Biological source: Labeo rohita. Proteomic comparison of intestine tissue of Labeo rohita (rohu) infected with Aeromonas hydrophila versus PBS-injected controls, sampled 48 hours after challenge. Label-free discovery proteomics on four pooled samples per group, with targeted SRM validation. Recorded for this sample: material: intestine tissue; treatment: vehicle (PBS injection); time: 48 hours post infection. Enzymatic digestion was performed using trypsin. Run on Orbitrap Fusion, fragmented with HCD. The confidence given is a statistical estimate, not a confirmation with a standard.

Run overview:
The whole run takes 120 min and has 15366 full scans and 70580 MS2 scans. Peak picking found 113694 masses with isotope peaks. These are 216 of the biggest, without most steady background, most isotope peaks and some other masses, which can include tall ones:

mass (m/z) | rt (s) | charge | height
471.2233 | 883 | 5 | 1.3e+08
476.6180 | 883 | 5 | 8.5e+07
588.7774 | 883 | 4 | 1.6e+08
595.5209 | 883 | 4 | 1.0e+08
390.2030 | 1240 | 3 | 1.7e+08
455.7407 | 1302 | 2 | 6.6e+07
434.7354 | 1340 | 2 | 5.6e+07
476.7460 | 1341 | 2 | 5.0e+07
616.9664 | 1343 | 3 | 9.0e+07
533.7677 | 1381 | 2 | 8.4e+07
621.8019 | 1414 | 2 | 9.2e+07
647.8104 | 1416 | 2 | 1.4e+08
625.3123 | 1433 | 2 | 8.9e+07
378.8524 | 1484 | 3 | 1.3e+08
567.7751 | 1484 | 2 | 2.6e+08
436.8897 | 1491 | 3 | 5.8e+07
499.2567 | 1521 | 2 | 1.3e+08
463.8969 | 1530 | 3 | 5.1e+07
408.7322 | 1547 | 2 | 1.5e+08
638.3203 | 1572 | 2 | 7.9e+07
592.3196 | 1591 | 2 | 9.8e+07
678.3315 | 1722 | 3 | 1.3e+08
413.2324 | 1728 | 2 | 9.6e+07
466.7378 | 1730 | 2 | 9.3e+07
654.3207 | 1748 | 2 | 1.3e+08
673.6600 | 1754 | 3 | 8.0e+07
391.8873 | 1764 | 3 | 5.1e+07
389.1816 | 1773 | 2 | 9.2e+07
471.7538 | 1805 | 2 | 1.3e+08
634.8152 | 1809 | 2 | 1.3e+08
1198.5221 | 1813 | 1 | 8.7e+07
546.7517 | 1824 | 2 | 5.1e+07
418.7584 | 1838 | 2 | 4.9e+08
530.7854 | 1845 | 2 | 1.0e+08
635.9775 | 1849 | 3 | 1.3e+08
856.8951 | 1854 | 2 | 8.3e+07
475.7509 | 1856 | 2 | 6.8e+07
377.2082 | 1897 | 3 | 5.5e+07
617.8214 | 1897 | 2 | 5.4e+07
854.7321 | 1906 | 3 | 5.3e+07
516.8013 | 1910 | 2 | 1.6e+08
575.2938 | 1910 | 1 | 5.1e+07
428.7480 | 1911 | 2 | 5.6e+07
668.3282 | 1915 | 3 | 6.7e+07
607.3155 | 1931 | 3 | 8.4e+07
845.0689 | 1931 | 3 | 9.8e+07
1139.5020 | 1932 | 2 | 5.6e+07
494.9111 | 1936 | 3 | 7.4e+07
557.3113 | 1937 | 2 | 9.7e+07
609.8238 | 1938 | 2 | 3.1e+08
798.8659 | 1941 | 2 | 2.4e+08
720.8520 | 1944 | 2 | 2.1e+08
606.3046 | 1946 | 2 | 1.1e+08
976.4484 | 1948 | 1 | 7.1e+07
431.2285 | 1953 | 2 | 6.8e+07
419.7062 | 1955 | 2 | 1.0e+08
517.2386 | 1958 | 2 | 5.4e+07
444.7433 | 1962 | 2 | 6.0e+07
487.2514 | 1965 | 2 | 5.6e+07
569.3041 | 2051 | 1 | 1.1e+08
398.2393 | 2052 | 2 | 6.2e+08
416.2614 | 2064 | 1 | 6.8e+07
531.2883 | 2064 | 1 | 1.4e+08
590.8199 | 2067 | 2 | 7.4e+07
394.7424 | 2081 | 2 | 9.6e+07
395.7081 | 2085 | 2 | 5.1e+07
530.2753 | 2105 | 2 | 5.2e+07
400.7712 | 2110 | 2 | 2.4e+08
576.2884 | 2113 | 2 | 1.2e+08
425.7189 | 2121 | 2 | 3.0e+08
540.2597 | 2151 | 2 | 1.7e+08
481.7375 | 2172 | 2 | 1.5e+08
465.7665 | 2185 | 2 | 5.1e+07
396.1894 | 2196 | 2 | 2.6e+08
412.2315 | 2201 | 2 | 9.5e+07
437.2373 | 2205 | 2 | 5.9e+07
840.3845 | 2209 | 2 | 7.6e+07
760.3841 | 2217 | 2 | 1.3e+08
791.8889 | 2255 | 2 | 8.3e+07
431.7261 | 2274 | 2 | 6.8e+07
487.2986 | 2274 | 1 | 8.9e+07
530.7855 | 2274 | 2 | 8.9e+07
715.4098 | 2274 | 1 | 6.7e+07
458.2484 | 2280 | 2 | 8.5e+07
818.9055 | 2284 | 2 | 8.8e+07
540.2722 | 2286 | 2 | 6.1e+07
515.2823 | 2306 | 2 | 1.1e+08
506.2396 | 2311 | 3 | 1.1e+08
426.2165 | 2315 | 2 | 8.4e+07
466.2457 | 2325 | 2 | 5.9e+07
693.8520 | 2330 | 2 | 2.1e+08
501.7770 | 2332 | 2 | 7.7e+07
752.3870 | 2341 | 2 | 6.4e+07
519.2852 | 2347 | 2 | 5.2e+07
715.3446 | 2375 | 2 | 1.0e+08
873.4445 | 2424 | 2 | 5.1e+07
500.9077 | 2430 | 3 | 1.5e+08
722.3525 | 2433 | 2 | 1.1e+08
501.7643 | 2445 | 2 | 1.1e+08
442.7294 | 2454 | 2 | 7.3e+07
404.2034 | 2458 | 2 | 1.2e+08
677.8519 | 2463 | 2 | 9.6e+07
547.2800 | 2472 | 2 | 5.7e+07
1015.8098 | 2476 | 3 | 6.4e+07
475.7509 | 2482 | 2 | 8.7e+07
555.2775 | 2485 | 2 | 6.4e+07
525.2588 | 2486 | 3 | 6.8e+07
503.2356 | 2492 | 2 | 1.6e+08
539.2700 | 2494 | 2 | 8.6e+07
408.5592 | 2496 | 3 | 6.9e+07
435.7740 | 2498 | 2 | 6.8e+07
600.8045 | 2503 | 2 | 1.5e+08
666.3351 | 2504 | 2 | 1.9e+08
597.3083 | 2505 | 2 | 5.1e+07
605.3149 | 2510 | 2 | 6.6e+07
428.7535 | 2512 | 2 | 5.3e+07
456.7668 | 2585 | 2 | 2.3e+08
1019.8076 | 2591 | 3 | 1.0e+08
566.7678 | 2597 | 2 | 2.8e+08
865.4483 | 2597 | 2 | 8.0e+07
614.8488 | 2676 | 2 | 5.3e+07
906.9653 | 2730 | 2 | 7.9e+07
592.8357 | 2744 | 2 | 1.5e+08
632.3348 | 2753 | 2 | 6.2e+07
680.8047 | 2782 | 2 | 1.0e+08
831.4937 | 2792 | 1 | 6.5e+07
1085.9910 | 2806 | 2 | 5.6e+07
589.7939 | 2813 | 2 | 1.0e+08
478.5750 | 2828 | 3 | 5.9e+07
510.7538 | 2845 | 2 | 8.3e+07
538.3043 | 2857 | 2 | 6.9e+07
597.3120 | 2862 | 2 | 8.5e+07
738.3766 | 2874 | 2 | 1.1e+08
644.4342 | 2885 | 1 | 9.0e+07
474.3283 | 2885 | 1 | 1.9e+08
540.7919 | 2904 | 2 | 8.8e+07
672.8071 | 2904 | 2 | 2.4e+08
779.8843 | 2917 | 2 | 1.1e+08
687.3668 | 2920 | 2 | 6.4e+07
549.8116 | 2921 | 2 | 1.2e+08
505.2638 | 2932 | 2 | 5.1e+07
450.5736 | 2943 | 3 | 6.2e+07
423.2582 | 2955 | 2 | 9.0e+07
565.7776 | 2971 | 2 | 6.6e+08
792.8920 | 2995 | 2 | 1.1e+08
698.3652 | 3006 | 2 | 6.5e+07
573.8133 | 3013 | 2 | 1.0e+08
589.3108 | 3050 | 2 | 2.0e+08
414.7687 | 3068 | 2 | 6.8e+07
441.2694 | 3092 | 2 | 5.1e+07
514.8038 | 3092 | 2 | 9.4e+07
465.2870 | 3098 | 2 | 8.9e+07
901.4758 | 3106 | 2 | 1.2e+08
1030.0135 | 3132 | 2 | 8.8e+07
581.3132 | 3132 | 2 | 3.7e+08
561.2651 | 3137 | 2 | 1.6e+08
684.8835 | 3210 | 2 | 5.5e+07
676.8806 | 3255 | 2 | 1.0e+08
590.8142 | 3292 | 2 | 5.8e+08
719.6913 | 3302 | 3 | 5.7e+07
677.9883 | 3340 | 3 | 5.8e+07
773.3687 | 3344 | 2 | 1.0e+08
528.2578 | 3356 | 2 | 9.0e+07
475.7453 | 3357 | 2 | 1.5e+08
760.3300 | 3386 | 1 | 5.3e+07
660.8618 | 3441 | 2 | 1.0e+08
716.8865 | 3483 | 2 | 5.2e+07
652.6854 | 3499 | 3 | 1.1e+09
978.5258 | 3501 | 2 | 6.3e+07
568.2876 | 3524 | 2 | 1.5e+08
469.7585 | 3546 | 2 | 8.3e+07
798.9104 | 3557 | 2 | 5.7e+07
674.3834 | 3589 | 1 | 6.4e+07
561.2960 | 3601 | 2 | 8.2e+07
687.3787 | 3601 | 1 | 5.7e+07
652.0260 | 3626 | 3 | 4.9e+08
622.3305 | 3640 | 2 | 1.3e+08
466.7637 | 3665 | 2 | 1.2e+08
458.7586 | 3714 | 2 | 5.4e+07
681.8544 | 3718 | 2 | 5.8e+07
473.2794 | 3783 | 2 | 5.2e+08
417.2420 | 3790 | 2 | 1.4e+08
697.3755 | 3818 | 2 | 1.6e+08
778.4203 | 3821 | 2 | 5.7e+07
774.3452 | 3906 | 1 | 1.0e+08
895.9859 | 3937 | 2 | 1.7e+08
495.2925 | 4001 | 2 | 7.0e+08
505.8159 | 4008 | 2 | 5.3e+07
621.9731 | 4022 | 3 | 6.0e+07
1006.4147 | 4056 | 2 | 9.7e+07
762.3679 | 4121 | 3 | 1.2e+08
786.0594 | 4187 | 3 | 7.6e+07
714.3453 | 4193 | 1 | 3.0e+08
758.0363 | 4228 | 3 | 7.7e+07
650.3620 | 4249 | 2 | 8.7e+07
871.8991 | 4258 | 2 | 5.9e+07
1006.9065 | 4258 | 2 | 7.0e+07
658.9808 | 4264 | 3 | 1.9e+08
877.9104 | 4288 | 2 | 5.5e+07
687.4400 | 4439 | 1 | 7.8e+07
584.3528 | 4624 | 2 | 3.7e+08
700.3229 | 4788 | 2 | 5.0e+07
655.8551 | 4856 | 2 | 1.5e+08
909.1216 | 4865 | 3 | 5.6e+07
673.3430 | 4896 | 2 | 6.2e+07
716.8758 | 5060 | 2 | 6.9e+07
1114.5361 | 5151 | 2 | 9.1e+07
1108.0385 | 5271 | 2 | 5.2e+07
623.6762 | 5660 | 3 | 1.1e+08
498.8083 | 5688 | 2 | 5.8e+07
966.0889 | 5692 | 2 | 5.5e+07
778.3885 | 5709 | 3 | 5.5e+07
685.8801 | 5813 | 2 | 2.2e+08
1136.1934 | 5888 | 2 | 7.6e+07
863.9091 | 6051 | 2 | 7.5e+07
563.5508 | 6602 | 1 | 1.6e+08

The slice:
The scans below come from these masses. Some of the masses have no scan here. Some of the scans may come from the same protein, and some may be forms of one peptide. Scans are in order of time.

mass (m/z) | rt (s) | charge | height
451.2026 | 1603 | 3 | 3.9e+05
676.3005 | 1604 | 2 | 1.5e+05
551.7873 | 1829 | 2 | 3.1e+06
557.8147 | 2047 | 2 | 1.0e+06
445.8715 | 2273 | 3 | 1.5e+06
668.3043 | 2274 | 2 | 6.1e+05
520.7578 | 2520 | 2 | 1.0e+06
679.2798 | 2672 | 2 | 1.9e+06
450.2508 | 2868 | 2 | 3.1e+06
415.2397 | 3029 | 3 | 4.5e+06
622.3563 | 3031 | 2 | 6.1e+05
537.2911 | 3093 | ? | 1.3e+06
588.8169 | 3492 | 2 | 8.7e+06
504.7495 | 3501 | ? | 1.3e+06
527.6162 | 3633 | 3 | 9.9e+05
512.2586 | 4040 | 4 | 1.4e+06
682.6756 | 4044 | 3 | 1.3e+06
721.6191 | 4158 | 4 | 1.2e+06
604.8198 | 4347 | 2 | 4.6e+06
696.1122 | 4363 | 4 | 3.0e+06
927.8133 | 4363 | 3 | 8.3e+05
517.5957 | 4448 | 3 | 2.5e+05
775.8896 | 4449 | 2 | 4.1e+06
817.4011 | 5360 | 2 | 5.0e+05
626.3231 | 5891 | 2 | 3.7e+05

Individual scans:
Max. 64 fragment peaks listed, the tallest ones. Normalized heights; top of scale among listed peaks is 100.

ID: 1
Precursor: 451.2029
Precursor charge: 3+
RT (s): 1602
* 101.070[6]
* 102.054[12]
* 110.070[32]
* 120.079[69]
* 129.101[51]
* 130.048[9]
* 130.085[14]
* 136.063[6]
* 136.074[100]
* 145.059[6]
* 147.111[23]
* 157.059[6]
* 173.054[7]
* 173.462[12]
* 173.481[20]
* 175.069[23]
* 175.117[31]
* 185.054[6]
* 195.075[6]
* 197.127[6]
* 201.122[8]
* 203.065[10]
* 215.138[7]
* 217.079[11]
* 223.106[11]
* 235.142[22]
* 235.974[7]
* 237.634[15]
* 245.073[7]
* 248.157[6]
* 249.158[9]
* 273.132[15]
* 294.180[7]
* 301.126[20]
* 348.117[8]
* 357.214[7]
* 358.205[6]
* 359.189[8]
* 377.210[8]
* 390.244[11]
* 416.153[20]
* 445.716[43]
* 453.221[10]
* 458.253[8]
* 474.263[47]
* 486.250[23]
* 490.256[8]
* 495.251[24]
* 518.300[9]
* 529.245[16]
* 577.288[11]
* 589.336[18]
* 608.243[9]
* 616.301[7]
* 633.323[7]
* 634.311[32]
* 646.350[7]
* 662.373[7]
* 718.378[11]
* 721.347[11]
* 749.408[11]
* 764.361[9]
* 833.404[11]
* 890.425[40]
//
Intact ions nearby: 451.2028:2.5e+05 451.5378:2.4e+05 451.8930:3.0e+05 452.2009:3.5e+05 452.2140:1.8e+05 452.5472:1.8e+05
Assignments: 136.074 = immonium Y, 474.263 = y4, 110.070 = immonium H, 175.117 = y1, 416.153 = b3, 301.126 = b2, 273.132 = a2, 237.634 = y4^2, 377.210 = y3
Candidate peptides:
  YHDIM[Oxidation]SDPTTR [99%]
Source protein: Alcohol dehydrogenase 1-like protein (ROHU_028014, A0A498M4S7)
Probable second peptide in the scan: KLDEFSGSNQTK (3+), giving 147.111 = y1, 248.157 = y2, 486.250 = b4, 490.256 = y4, 577.288 = y5, 634.311 = y6

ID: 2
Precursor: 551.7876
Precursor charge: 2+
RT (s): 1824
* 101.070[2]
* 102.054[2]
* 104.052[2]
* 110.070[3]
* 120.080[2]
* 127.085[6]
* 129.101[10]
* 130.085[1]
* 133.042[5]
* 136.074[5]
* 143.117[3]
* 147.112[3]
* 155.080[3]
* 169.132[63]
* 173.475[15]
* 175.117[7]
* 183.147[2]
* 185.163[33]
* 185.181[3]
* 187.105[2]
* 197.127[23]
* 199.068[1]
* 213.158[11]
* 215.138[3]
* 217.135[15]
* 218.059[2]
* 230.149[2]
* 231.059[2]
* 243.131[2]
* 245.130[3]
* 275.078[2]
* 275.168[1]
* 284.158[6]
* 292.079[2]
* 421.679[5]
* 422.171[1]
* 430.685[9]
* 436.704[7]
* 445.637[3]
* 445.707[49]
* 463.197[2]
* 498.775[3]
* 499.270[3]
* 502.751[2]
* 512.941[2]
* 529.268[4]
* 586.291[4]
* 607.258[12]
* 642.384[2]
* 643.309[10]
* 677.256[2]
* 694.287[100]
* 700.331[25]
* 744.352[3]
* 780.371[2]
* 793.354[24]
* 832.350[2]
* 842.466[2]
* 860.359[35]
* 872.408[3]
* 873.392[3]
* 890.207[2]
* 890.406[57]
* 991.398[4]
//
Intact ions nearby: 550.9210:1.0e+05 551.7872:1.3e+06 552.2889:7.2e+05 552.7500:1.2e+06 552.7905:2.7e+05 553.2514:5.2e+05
Assignments: 694.287 = y6, 169.132 = internal PV-CO, 890.406 = y8, 445.707 = y8^2, 185.163 = a2, 793.354 = y7, 197.127 = internal PV, 607.258 = y5, 213.158 = b2, 175.117 = y1, 436.704 = y8-H2O^2, 284.158 = internal PVS, 133.042 = immonium C(cam), 101.070 = immonium Q, 187.105 = internal VS, 677.256 = y6-NH3
Candidate peptides:
  VIPVSGSQC[Carbamidomethyl]R [99%]
Source protein: Alcohol dehydrogenase 1-like protein (ROHU_028014, A0A498M4S7)
Probable second peptide in the scan: LMC[Carbamidomethyl]GGGPAADR (2+), giving 245.130 = b2, 529.268 = y5, 586.291 = y6, 643.309 = y7, 700.331 = y8, 860.359 = y9, 991.398 = y10

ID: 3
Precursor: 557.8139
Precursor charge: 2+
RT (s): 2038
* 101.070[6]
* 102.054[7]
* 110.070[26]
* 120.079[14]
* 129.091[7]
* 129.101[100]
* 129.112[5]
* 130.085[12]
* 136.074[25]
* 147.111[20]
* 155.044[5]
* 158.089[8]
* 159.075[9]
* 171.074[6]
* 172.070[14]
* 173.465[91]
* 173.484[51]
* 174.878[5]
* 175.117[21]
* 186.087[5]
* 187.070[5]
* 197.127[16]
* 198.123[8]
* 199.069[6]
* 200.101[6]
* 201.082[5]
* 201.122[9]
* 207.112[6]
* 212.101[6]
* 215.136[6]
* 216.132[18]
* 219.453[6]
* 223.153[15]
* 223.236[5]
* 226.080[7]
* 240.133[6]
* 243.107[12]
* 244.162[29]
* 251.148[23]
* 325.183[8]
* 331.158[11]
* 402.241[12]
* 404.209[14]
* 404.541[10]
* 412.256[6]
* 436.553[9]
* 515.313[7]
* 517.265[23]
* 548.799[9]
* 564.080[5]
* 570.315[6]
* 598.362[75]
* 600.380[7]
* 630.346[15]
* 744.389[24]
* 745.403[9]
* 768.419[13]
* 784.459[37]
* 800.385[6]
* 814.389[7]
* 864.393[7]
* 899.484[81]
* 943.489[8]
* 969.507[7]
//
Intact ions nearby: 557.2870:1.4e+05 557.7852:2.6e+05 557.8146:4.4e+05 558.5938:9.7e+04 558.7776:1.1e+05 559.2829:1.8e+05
Assignments: 899.484 = y8, 598.362 = y5, 784.459 = y7, 175.117 = y1, 216.132 = b2, 331.158 = b3, 548.799 = precursor-H2O^2, 198.123 = b2-H2O, 325.183 = internal PNL, 158.089 = y1-NH3, 129.112 = immonium R
Candidate peptides:
  SKDSVPNLVR [90%]
Source protein: Alcohol dehydrogenase 1-like protein (ROHU_028014, A0A498M4S7)

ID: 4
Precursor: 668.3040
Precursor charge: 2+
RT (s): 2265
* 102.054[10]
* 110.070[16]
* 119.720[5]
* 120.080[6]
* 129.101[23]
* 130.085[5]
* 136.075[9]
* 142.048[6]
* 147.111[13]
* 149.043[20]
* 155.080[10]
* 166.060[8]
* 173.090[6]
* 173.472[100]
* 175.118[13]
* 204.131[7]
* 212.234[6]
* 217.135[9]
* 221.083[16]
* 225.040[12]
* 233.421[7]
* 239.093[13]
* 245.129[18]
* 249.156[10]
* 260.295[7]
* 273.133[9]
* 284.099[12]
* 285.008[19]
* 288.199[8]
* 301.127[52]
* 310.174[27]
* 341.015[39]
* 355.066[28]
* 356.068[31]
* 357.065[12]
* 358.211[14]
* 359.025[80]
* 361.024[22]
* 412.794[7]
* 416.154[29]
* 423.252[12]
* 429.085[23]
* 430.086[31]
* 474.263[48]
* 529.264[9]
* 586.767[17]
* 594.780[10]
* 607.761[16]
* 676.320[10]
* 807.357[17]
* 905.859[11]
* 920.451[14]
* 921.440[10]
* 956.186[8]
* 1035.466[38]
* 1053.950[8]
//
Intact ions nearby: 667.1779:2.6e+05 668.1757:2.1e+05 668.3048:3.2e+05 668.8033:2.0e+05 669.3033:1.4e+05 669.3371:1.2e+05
Against scan 1, this peptide measures about 15.99 Da lighter. Recurring here: scan 1's b2, b3, y1 and y4.
Assignments: 301.127 = b2, 474.263 = y4, 1035.466 = y9, 416.154 = b3, 586.767 = y10^2, 807.357 = y7, 110.070 = immonium H, 920.451 = y8, 175.118 = y1, 676.320 = y6, 136.075 = immonium Y, 273.133 = a2
Candidate peptides:
  YHDIMSDPTTR [99%]
Source protein: Alcohol dehydrogenase 1-like protein (ROHU_028014, A0A498M4S7)

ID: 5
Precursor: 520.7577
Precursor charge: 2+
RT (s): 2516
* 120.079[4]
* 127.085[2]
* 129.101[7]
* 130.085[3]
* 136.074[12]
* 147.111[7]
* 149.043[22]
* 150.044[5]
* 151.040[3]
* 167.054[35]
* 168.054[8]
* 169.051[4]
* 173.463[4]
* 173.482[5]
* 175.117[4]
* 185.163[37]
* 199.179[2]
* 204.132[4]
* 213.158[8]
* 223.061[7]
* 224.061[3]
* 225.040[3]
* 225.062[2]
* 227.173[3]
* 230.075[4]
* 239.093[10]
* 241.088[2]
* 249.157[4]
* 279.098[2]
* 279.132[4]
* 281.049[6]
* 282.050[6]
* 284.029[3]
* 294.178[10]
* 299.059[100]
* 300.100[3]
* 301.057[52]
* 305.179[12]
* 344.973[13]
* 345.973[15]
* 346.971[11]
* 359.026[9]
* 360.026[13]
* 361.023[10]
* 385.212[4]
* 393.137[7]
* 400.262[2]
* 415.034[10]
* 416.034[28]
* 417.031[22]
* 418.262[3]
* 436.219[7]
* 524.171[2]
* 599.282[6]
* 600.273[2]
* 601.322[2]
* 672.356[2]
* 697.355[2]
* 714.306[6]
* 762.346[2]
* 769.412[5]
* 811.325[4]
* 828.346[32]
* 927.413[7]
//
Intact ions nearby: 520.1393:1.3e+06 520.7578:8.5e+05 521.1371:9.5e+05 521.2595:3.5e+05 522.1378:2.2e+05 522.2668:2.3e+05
Assignments: 185.163 = a2, 828.346 = y7, 305.179 = y3, 136.074 = immonium Y, 213.158 = b2, 393.137 = internal NDY, 129.101 = y1-H2O, 147.111 = y1, 436.219 = y4, 927.413 = y8, 714.306 = y6, 599.282 = y5, 204.132 = y2, 811.325 = y7-NH3, 130.085 = y1-NH3
Candidate peptides:
  LVNDYMTGK [99%]
Source protein: Alcohol dehydrogenase 1-like protein (ROHU_028014, A0A498M4S7)

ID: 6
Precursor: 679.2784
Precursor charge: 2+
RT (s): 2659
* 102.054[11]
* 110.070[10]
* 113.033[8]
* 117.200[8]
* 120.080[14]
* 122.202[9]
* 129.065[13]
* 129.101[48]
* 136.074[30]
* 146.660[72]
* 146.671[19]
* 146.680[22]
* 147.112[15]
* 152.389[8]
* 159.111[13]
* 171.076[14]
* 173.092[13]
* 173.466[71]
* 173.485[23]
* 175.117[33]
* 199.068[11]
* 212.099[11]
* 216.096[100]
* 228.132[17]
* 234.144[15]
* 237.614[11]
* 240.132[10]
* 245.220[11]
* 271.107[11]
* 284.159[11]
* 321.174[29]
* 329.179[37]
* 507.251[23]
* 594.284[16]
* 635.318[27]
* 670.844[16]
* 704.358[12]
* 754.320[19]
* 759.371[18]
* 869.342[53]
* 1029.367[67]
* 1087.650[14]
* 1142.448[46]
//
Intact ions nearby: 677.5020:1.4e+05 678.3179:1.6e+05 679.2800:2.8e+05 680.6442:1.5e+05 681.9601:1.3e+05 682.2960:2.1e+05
Assignments: 216.096 = b2, 1029.367 = y8, 869.342 = y7, 129.101 = y1-H2O, 1142.448 = y9, 329.179 = b3, 321.174 = y3, 507.251 = y4, 754.320 = y6, 228.132 = internal NL, 594.284 = y5, 147.112 = y1, 234.144 = y2, 199.068 = b2-NH3
Candidate peptides:
  TNLC[Carbamidomethyl]DC[Carbamidomethyl]SWSSK [99%]
Source protein: Alcohol dehydrogenase 1-like protein (ROHU_028014, A0A498M4S7)

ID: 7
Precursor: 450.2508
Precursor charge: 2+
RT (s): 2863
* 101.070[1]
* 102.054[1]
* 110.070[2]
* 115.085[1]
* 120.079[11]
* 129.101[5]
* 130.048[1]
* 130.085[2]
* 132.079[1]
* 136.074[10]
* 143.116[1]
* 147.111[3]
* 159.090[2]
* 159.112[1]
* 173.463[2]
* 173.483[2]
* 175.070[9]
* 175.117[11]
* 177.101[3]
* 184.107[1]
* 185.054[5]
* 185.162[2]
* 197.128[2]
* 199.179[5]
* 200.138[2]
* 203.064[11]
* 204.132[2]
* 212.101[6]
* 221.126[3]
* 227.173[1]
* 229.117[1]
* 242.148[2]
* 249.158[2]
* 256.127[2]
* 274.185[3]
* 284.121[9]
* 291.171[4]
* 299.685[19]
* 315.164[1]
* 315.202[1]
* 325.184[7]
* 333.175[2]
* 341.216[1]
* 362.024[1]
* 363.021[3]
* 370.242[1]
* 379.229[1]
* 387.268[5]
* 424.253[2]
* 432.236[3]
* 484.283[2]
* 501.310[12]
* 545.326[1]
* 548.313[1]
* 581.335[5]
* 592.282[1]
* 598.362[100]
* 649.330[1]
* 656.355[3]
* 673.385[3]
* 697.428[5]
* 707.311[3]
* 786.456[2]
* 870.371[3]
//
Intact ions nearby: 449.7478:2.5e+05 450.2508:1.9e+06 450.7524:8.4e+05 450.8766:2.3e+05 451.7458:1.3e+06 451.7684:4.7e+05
Assignments: 598.362 = y5, 299.685 = y5^2, 501.310 = y4, 175.117 = y1, 203.064 = b2, 175.070 = a2, 284.121 = b3-H2O, 325.184 = internal PNL, 212.101 = internal PN, 387.268 = y3, 185.054 = b2-H2O, 581.335 = y5-NH3, 697.428 = y6, 291.171 = y5-NH3^2, 274.185 = y2, 424.253 = internal VPNL, 484.283 = y4-NH3, 197.128 = internal VP, 370.242 = y3-NH3, 184.107 = internal PN-CO
Candidate peptides:
  DSVPNLVR [99%]
Source protein: Alcohol dehydrogenase 1-like protein (ROHU_028014, A0A498M4S7)

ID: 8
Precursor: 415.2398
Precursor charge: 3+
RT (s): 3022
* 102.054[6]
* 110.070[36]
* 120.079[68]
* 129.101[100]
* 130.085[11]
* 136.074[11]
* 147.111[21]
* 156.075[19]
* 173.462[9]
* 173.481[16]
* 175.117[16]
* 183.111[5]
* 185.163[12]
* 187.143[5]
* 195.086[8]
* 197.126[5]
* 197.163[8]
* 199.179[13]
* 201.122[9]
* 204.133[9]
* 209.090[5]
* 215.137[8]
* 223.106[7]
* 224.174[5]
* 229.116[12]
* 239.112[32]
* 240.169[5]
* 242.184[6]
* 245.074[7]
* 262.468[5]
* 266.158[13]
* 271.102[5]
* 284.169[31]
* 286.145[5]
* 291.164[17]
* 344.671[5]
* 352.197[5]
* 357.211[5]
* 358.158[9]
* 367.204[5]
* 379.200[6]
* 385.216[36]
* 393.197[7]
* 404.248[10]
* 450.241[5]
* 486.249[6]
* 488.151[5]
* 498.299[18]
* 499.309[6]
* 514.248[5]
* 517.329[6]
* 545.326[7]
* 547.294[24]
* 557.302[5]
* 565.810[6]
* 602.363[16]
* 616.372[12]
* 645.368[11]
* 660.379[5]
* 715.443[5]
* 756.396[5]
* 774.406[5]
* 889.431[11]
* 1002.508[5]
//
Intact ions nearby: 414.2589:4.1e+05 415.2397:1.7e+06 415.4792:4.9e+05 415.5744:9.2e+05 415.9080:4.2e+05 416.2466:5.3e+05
Assignments: 129.101 = y1-H2O, 120.079 = immonium F, 385.216 = y3, 110.070 = immonium H, 284.169 = y2, 147.111 = y1, 498.299 = y4, 291.164 = b5-H2O^2, 266.158 = y2-H2O, 645.368 = y5, 130.085 = y1-NH3, 889.431 = y7, 358.158 = internal LDE, 565.810 = y9^2, 102.054 = immonium E, 242.184 = b2, 486.249 = internal KLDE, 774.406 = y6, 224.174 = b2-H2O, 357.211 = internal KLD, 756.396 = y6-H2O, 1002.508 = y8, 352.197 = internal ITH, 367.204 = y3-H2O
Candidate peptides:
  IKLDEFITHK [99%]
Source protein: Alcohol dehydrogenase 1-like protein (ROHU_028014, A0A498M4S7)

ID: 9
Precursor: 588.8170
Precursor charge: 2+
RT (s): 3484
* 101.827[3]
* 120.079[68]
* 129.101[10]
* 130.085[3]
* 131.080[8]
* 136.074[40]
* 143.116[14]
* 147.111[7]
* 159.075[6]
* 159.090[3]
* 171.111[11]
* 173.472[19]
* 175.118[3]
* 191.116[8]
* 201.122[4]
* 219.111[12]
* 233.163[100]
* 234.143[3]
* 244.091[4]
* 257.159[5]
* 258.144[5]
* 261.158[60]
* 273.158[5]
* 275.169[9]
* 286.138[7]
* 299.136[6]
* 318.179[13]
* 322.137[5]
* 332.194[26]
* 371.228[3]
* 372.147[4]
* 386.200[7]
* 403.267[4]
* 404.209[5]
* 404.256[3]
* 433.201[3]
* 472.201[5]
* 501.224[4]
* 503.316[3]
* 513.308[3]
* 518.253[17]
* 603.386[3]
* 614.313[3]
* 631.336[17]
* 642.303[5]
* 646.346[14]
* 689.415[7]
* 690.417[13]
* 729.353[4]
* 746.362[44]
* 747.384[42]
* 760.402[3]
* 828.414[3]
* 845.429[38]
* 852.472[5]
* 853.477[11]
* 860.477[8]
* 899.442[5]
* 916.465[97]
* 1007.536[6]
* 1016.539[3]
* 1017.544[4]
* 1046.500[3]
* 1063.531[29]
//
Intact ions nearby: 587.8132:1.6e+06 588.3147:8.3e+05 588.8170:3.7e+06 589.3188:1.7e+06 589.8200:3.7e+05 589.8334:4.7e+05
Assignments: 233.163 = a2, 916.465 = y8, 120.079 = immonium F, 261.158 = b2, 746.362 = y6, 845.429 = y7, 1063.531 = y9, 332.194 = b3, 518.253 = y4, 631.336 = y5, 143.116 = internal AV-CO, 318.179 = internal FAV, 219.111 = internal FA, 171.111 = internal AV, 129.101 = y1-H2O, 275.169 = y2, 191.116 = internal FA-CO, 147.111 = y1, 386.200 = y3-H2O, 286.138 = internal AVD, 899.442 = y8-NH3, 258.144 = y2-NH3, 257.159 = y2-H2O, 472.201 = internal DINE, 404.209 = y3, 501.224 = y4-NH3, 244.091 = internal NE, 372.147 = internal NEQ, 130.085 = y1-NH3, 1046.500 = y9-NH3, 614.313 = y5-NH3, 433.201 = internal FAVD
Candidate peptides:
  IFAVDINEQK [99%]
Source protein: Alcohol dehydrogenase 1-like protein (ROHU_028014, A0A498M4S7)

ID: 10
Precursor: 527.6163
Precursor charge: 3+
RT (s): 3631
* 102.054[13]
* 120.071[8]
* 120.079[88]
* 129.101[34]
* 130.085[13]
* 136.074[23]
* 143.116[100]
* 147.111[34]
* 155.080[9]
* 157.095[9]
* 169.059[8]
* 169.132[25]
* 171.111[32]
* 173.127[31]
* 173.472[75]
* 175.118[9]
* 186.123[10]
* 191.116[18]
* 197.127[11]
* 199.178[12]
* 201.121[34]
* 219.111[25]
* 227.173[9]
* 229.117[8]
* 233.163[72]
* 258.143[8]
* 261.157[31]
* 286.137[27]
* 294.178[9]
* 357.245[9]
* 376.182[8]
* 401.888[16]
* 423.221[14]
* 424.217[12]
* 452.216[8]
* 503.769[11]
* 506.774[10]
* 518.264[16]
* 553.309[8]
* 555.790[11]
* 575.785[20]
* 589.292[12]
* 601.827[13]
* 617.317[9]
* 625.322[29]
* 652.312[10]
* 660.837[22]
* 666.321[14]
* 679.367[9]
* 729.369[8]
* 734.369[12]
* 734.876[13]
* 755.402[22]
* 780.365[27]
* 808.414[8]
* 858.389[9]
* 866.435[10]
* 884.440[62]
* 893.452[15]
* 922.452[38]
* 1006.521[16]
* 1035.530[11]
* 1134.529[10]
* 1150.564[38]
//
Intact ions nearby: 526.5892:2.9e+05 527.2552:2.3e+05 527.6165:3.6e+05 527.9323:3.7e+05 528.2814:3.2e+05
Relative to scan 9, the neutral mass is about 404.21 Da heavier. Recurring here: that scan's b2 and y1. Shifted by that mass: scan 9's y2 to 679.367 (y5 here), y3 to 808.414 (y6 here), y4 to 922.452 (y7 here), y5 to 1035.530 (y8 here), y6 to 1150.564 (y9 here).
Assignments: 120.079 = immonium F, 233.163 = a2, 884.440 = b8-H2O, 922.452 = y7, 1150.564 = y9, 147.111 = y1, 129.101 = y1-H2O, 261.157 = b2, 625.322 = y10^2, 286.137 = internal AVD, 660.837 = y11^2, 755.402 = b7-H2O, 575.785 = y9^2, 423.221 = y3, 130.085 = y1-NH3, 102.054 = immonium E, 734.876 = y12^2 isotope, 734.369 = y12^2, 1035.530 = y8, 679.367 = y5, 258.143 = y2-H2O, 808.414 = y6
Candidate peptides:
  IFAVDINEQKFEK [99%]
Source protein: Alcohol dehydrogenase 1-like protein (ROHU_028014, A0A498M4S7)

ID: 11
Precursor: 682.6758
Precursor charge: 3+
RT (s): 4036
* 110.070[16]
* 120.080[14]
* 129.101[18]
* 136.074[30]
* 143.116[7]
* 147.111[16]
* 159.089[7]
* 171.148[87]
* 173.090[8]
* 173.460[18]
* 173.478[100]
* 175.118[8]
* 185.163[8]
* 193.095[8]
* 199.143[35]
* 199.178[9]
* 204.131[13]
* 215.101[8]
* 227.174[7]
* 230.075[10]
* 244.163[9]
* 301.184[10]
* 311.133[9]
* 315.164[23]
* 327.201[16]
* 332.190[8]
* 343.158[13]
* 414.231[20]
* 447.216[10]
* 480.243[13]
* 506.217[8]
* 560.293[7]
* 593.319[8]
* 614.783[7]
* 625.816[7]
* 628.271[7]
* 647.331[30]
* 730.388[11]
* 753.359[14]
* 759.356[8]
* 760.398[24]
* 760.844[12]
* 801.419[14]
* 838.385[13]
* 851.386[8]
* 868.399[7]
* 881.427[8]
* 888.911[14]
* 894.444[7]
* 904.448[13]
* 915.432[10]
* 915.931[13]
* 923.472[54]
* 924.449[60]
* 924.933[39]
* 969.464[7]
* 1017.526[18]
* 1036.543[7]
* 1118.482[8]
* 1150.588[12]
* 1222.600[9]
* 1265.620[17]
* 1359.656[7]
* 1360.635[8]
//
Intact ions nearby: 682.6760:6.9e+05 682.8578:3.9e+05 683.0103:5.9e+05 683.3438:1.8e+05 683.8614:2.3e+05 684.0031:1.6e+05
Assignments: 171.148 = a2, 924.449 = y16^2, 199.143 = b2, 136.074 = immonium Y, 315.164 = y3-H2O, 129.101 = y1-H2O, 110.070 = immonium H, 147.111 = y1, 888.911 = y15^2, 120.080 = immonium F, 915.931 = y16-NH3^2, 204.131 = y2, 838.385 = y14^2, 480.243 = y4, 730.388 = y6, 447.216 = y7^2, 915.432 = y16-H2O^2, 1222.600 = y10, 593.319 = y5, 1359.656 = y11
Candidate peptides:
  VVATGVC[Carbamidomethyl]HTDLYHLFEGK [99%]
Source protein: Alcohol dehydrogenase 1-like protein (ROHU_028014, A0A498M4S7)

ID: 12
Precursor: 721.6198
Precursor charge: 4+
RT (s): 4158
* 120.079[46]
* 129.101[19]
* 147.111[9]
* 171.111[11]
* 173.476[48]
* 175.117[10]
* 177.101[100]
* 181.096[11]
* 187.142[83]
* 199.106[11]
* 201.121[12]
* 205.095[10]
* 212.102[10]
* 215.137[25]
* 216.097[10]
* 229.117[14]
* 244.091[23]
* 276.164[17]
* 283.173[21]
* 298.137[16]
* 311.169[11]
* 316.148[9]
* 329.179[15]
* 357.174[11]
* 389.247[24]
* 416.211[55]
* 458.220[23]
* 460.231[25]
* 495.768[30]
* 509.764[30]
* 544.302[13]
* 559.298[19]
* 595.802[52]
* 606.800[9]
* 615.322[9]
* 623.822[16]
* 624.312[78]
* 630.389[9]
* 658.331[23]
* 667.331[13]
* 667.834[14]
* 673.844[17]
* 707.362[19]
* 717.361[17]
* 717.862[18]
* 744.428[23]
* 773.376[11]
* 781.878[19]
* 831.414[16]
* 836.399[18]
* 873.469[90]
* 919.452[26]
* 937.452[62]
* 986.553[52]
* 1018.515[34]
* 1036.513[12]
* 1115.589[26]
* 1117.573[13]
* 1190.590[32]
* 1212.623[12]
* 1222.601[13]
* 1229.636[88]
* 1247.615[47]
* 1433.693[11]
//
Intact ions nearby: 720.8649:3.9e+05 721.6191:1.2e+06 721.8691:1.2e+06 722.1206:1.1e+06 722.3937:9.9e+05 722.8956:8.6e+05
Assignments: 177.101 = a2, 624.312 = y12^2, 937.452 = y8, 416.211 = y4, 595.802 = y11^2, 1247.615 = y12, 120.079 = immonium F, 1018.515 = y9-H2O, 1190.590 = y11, 509.764 = y9-H2O^2, 919.452 = y8-H2O, 460.231 = y8-H2O^2, 283.173 = internal KPG, 129.101 = y1-H2O, 707.362 = y6, 781.878 = y15^2, 717.862 = y14^2 isotope, 836.399 = y7, 673.844 = y13^2, 717.361 = y14^2, 831.414 = y16^2, 298.137 = internal VES-H2O, 229.117 = internal VE, 1222.601 = b13, 544.302 = y5, 201.121 = internal TV, 1036.513 = y9, 773.376 = y15-NH3^2, 311.169 = internal VGPG, 1433.693 = y14, 181.096 = internal PT-H2O, 199.106 = internal PT, 171.111 = internal LG, 205.095 = b2, 212.102 = internal GPG, 316.148 = internal VES, 147.111 = y1
Candidate peptides:
  GFPTVLGHEGAGVVESVGPGVTEYKPGDK [99%]
Source protein: Alcohol dehydrogenase 1-like protein (ROHU_028014, A0A498M4S7)
Probable second peptide in the scan: TINEIENQILTR (2+), giving 175.117 = y1, 215.137 = b2, 276.164 = y2, 329.179 = b3, 389.247 = y3, 458.220 = b4, 630.389 = y5, 744.428 = y6, 873.469 = y7, 986.553 = y8, 1115.589 = y9, 1229.636 = y10

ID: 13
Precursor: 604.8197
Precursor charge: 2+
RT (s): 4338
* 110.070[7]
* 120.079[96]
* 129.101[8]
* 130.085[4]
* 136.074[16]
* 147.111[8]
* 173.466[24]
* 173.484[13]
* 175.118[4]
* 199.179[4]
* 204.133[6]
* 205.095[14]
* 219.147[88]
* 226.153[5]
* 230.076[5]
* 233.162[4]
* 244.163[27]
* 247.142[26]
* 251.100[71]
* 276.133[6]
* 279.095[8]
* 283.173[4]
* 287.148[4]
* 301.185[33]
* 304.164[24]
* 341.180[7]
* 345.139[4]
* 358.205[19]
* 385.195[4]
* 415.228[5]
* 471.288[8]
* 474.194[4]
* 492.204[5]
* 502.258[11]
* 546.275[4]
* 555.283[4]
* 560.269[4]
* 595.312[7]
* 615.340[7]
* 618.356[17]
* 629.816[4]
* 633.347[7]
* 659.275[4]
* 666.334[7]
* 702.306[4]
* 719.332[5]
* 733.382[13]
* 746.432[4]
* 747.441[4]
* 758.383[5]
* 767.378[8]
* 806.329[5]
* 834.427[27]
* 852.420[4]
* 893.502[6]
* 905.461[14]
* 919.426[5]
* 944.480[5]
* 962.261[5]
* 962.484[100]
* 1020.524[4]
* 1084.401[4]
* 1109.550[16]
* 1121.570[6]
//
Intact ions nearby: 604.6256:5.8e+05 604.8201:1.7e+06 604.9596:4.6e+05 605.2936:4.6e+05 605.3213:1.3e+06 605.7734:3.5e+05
Assignments: 962.484 = y9, 120.079 = immonium F, 219.147 = a2, 834.427 = y7, 244.163 = y2, 247.142 = b2, 304.164 = b3, 358.205 = y3, 618.356 = y5, 1109.550 = y10, 205.095 = internal FG, 905.461 = y8, 733.382 = y6, 129.101 = y1-H2O, 147.111 = y1, 471.288 = y4, 341.180 = y3-NH3, 276.133 = internal FGA, 944.480 = y9-H2O, 226.153 = y2-H2O, 130.085 = y1-NH3, 345.139 = internal GATD, 546.275 = y10-H2O^2, 555.283 = y10^2
Candidate peptides:
  VFGATDFLNPK [99%]
Source protein: Alcohol dehydrogenase 1-like protein (ROHU_028014, A0A498M4S7)
Probable second peptide in the scan: DYFGAHTYELLSNPGK (3+), giving 204.133 = y2, 279.095 = b2, 301.185 = y3, 415.228 = y4, 502.258 = y5, 615.340 = y6, 1020.524 = y9, 1121.570 = y10

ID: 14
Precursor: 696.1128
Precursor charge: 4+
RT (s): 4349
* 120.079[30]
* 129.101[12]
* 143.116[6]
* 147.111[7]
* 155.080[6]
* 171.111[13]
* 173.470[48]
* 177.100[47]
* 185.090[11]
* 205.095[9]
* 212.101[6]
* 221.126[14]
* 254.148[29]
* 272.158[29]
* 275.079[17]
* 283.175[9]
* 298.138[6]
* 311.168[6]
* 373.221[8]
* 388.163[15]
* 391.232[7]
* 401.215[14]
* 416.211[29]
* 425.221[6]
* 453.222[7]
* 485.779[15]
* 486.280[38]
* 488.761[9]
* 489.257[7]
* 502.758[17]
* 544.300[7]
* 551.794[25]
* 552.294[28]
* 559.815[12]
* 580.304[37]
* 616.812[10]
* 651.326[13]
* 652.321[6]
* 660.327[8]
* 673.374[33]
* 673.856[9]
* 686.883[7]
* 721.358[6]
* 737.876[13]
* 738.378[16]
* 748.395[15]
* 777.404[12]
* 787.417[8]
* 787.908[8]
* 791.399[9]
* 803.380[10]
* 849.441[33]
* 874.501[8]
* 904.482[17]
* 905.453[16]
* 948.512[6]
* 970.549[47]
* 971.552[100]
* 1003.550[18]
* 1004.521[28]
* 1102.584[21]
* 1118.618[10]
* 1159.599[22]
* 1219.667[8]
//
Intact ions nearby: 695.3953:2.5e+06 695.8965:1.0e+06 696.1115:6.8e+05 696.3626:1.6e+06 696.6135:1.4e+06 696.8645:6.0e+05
Assignments: 177.100 = a2, 580.304 = y12^2, 849.441 = y8, 120.079 = immonium F, 416.211 = y4, 254.148 = internal VGP, 552.294 = y11^2 isotope, 551.794 = y11^2, 1159.599 = y12, 1102.584 = y11, 738.378 = y15^2 isotope, 748.395 = y7, 737.876 = y15^2, 777.404 = b8-H2O, 129.101 = y1-H2O, 205.095 = b2, 283.175 = internal KPG, 787.417 = y16^2, 373.221 = internal FKP, 544.300 = y5, 147.111 = y1, 425.221 = y8^2, 311.168 = internal VGPG, 212.101 = internal GPG, 948.512 = y9
Candidate peptides:
  GFPSVLGHEGAGVVESVGPGVTGFKPGDK [90%]
Source protein: Alcohol dehydrogenase 1-like protein (ROHU_028014, A0A498M4S7)

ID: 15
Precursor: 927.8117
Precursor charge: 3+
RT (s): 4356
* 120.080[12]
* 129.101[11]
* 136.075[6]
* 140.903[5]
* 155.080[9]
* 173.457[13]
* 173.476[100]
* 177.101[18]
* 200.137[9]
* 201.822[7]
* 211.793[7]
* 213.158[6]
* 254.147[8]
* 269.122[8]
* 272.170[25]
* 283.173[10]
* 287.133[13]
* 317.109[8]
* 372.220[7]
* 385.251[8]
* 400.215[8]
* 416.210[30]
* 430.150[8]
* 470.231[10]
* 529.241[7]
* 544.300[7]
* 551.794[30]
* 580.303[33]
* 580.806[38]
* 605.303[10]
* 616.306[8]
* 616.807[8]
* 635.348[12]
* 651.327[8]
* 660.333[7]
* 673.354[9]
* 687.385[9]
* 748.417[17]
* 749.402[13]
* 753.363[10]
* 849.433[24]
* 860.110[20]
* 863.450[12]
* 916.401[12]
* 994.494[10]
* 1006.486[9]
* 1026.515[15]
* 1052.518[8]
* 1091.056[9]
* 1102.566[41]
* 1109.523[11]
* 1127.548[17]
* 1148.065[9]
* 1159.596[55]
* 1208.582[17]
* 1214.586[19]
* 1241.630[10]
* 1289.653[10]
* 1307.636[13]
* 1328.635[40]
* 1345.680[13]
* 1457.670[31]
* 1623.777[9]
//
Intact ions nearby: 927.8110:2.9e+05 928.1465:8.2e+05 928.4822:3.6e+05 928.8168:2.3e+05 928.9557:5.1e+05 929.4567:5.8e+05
Same neutral mass as scan 14, at another charge and at about the same time. The peaks in common include scan 14's y4, y5, y8, y11, y11^2, y12 and y12^2.
Assignments: 1159.596 = y12, 1102.566 = y11, 580.806 = y12^2 isotope, 580.303 = y12^2, 551.794 = y11^2, 416.210 = y4, 849.433 = y8, 177.101 = a2, 1208.582 = b13, 1345.680 = y14, 120.080 = immonium F, 1109.523 = b12, 129.101 = y1-H2O, 283.173 = internal KPG, 1289.653 = b14-H2O, 470.231 = b5-H2O, 1241.630 = y13-NH3, 753.363 = b16-H2O^2, 1091.056 = y23^2, 673.354 = y14^2, 1052.518 = b11, 254.147 = internal VGP, 544.300 = y5
Candidate peptides:
  GFPSVLGHEGAGVVESVGPGVTGFKPGDK [90%]
Source protein: Alcohol dehydrogenase 1-like protein (ROHU_028014, A0A498M4S7)

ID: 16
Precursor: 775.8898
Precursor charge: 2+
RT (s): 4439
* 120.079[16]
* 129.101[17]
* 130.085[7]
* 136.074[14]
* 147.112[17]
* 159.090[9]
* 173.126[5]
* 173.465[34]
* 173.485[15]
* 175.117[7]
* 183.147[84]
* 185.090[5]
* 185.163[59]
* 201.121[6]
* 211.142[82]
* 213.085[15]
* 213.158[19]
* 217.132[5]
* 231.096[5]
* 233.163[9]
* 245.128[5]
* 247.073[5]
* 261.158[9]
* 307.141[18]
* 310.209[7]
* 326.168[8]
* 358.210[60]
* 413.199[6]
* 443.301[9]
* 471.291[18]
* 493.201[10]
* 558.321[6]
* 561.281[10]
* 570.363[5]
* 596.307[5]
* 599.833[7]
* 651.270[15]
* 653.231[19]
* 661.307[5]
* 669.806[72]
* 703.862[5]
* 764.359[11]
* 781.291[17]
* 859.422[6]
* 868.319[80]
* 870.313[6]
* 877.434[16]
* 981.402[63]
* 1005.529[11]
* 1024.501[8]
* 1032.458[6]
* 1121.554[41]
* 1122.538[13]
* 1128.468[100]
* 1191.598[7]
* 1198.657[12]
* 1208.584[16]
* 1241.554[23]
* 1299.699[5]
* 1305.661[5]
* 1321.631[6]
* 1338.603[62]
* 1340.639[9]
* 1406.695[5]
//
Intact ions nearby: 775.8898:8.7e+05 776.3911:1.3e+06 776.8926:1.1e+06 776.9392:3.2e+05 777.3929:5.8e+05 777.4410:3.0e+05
Assignments: 1128.468 = y9, 183.147 = internal IP-CO, 211.142 = internal IP, 868.319 = y7, 669.806 = y11^2, 981.402 = y8, 1338.603 = y11, 358.210 = internal PLF, 185.163 = a2, 1241.554 = y10, 213.158 = b2, 653.231 = y5, 471.291 = internal IPLF, 307.141 = y2, 781.291 = y6, 147.112 = y1, 129.101 = y1-H2O, 120.079 = immonium F, 493.201 = y4, 233.163 = internal LF-CO, 261.158 = internal LF, 310.209 = b3, 130.085 = y1-NH3, 201.121 = internal LS, 558.321 = internal PLFLS, 570.363 = b5, 173.126 = internal LS-CO
Candidate peptides:
  VIPLFLSQC[Carbamidomethyl]GEC[Carbamidomethyl]K [99%]
Source protein: Alcohol dehydrogenase 1-like protein (ROHU_028014, A0A498M4S7)

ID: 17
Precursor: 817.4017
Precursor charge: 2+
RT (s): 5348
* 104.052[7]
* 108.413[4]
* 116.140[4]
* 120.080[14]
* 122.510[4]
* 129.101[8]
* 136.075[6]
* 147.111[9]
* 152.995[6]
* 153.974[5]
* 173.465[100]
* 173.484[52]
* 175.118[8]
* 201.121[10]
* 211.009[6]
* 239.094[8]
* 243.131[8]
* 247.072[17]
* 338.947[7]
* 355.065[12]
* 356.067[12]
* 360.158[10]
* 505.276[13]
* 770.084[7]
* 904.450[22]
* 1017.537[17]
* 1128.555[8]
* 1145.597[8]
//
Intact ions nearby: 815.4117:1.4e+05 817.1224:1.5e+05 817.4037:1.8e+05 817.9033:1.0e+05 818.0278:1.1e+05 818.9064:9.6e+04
Assignments: 904.450 = y8, 1017.537 = y9, 247.072 = b2, 505.276 = y4, 360.158 = b3, 147.111 = y1, 1145.597 = y10, 1128.555 = y10-NH3, 129.101 = y1-H2O, 104.052 = immonium M
Candidate peptides:
  MDLEQINDAVNLMK [99%]
Source protein: Alcohol dehydrogenase 1-like protein (ROHU_028014, A0A498M4S7)

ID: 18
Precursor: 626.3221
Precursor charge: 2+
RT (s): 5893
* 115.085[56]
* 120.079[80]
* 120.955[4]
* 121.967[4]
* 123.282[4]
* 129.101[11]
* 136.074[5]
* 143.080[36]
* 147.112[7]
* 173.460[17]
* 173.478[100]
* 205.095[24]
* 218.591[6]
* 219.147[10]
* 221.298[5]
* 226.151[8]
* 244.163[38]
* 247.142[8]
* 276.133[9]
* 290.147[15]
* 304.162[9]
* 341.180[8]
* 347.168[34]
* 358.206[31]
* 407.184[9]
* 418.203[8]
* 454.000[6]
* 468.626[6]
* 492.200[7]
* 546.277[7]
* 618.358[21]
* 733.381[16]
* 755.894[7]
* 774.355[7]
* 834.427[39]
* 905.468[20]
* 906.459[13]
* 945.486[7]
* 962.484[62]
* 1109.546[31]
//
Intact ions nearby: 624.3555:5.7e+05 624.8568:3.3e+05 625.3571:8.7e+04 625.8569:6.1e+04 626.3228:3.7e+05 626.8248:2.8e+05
Relative to scan 13, this peptide measures about 43.00 Da heavier. Shared peaks include that scan's y2, y3, y5, y6, y7, y8, y9 and y10. Shifted by that mass: scan 13's b2 to 290.147, b3 to 347.168.
Assignments: 120.079 = immonium F, 962.484 = y9, 115.085 = a1, 834.427 = y7, 244.163 = y2, 143.080 = b1, 347.168 = b3, 1109.546 = y10, 358.206 = y3, 205.095 = internal FG, 618.358 = y5, 905.468 = y8, 733.381 = y6, 290.147 = b2, 129.101 = y1-H2O, 276.133 = internal FGA, 226.151 = y2-H2O, 418.203 = b4, 341.180 = y3-NH3, 147.112 = y1, 546.277 = y10-H2O^2
Candidate peptides:
  [Carbamyl]-VFGATDFLNPK [90%]
Source protein: Alcohol dehydrogenase 1-like protein (ROHU_028014, A0A498M4S7)

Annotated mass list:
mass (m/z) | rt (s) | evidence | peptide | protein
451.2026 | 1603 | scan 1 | YHDIM[Oxidation]SDPTTR | Alcohol dehydrogenase 1-like protein (A0A498M4S7)
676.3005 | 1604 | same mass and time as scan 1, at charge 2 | YHDIM[Oxidation]SDPTTR | Alcohol dehydrogenase 1-like protein (A0A498M4S7)
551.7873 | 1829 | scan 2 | VIPVSGSQC[Carbamidomethyl]R | Alcohol dehydrogenase 1-like protein (A0A498M4S7)
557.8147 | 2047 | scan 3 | SKDSVPNLVR | Alcohol dehydrogenase 1-like protein (A0A498M4S7)
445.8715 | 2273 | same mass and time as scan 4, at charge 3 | YHDIMSDPTTR | Alcohol dehydrogenase 1-like protein (A0A498M4S7)
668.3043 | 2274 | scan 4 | YHDIMSDPTTR | Alcohol dehydrogenase 1-like protein (A0A498M4S7)
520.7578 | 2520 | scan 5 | LVNDYMTGK | Alcohol dehydrogenase 1-like protein (A0A498M4S7)
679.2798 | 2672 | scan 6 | TNLC[Carbamidomethyl]DC[Carbamidomethyl]SWSSK | Alcohol dehydrogenase 1-like protein (A0A498M4S7)
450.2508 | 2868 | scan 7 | DSVPNLVR | Alcohol dehydrogenase 1-like protein (A0A498M4S7)
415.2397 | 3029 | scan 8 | IKLDEFITHK | Alcohol dehydrogenase 1-like protein (A0A498M4S7)
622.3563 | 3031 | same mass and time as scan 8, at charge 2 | IKLDEFITHK | Alcohol dehydrogenase 1-like protein (A0A498M4S7)
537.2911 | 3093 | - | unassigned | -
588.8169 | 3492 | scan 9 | IFAVDINEQK | Alcohol dehydrogenase 1-like protein (A0A498M4S7)
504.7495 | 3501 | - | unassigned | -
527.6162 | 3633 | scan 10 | IFAVDINEQKFEK | Alcohol dehydrogenase 1-like protein (A0A498M4S7)
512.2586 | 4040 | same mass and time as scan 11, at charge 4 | VVATGVC[Carbamidomethyl]HTDLYHLFEGK | Alcohol dehydrogenase 1-like protein (A0A498M4S7)
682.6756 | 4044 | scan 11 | VVATGVC[Carbamidomethyl]HTDLYHLFEGK | Alcohol dehydrogenase 1-like protein (A0A498M4S7)
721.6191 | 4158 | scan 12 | GFPTVLGHEGAGVVESVGPGVTEYKPGDK | Alcohol dehydrogenase 1-like protein (A0A498M4S7)
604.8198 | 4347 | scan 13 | VFGATDFLNPK | Alcohol dehydrogenase 1-like protein (A0A498M4S7)
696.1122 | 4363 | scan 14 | GFPSVLGHEGAGVVESVGPGVTGFKPGDK | Alcohol dehydrogenase 1-like protein (A0A498M4S7)
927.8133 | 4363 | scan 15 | GFPSVLGHEGAGVVESVGPGVTGFKPGDK | Alcohol dehydrogenase 1-like protein (A0A498M4S7)
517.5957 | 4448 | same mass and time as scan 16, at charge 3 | VIPLFLSQC[Carbamidomethyl]GEC[Carbamidomethyl]K | Alcohol dehydrogenase 1-like protein (A0A498M4S7)
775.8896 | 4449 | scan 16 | VIPLFLSQC[Carbamidomethyl]GEC[Carbamidomethyl]K | Alcohol dehydrogenase 1-like protein (A0A498M4S7)
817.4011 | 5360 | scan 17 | MDLEQINDAVNLMK | Alcohol dehydrogenase 1-like protein (A0A498M4S7)
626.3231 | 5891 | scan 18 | [Carbamyl]-VFGATDFLNPK | Alcohol dehydrogenase 1-like protein (A0A498M4S7)

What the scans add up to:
- Scans 1, 2, 3, 4, 5, 6, 7, 8, 9, 10, 11, 12, 13, 14, 15, 16, 17 and 18: 15 peptides of Alcohol dehydrogenase 1-like protein (ROHU_028014, A0A498M4S7). These scans cover residues 27-44, 48-89, 96-117, 207-219, 222-232, 311-320, 327-336, 397-435, 666-674 and 685-698 of its 711 residues.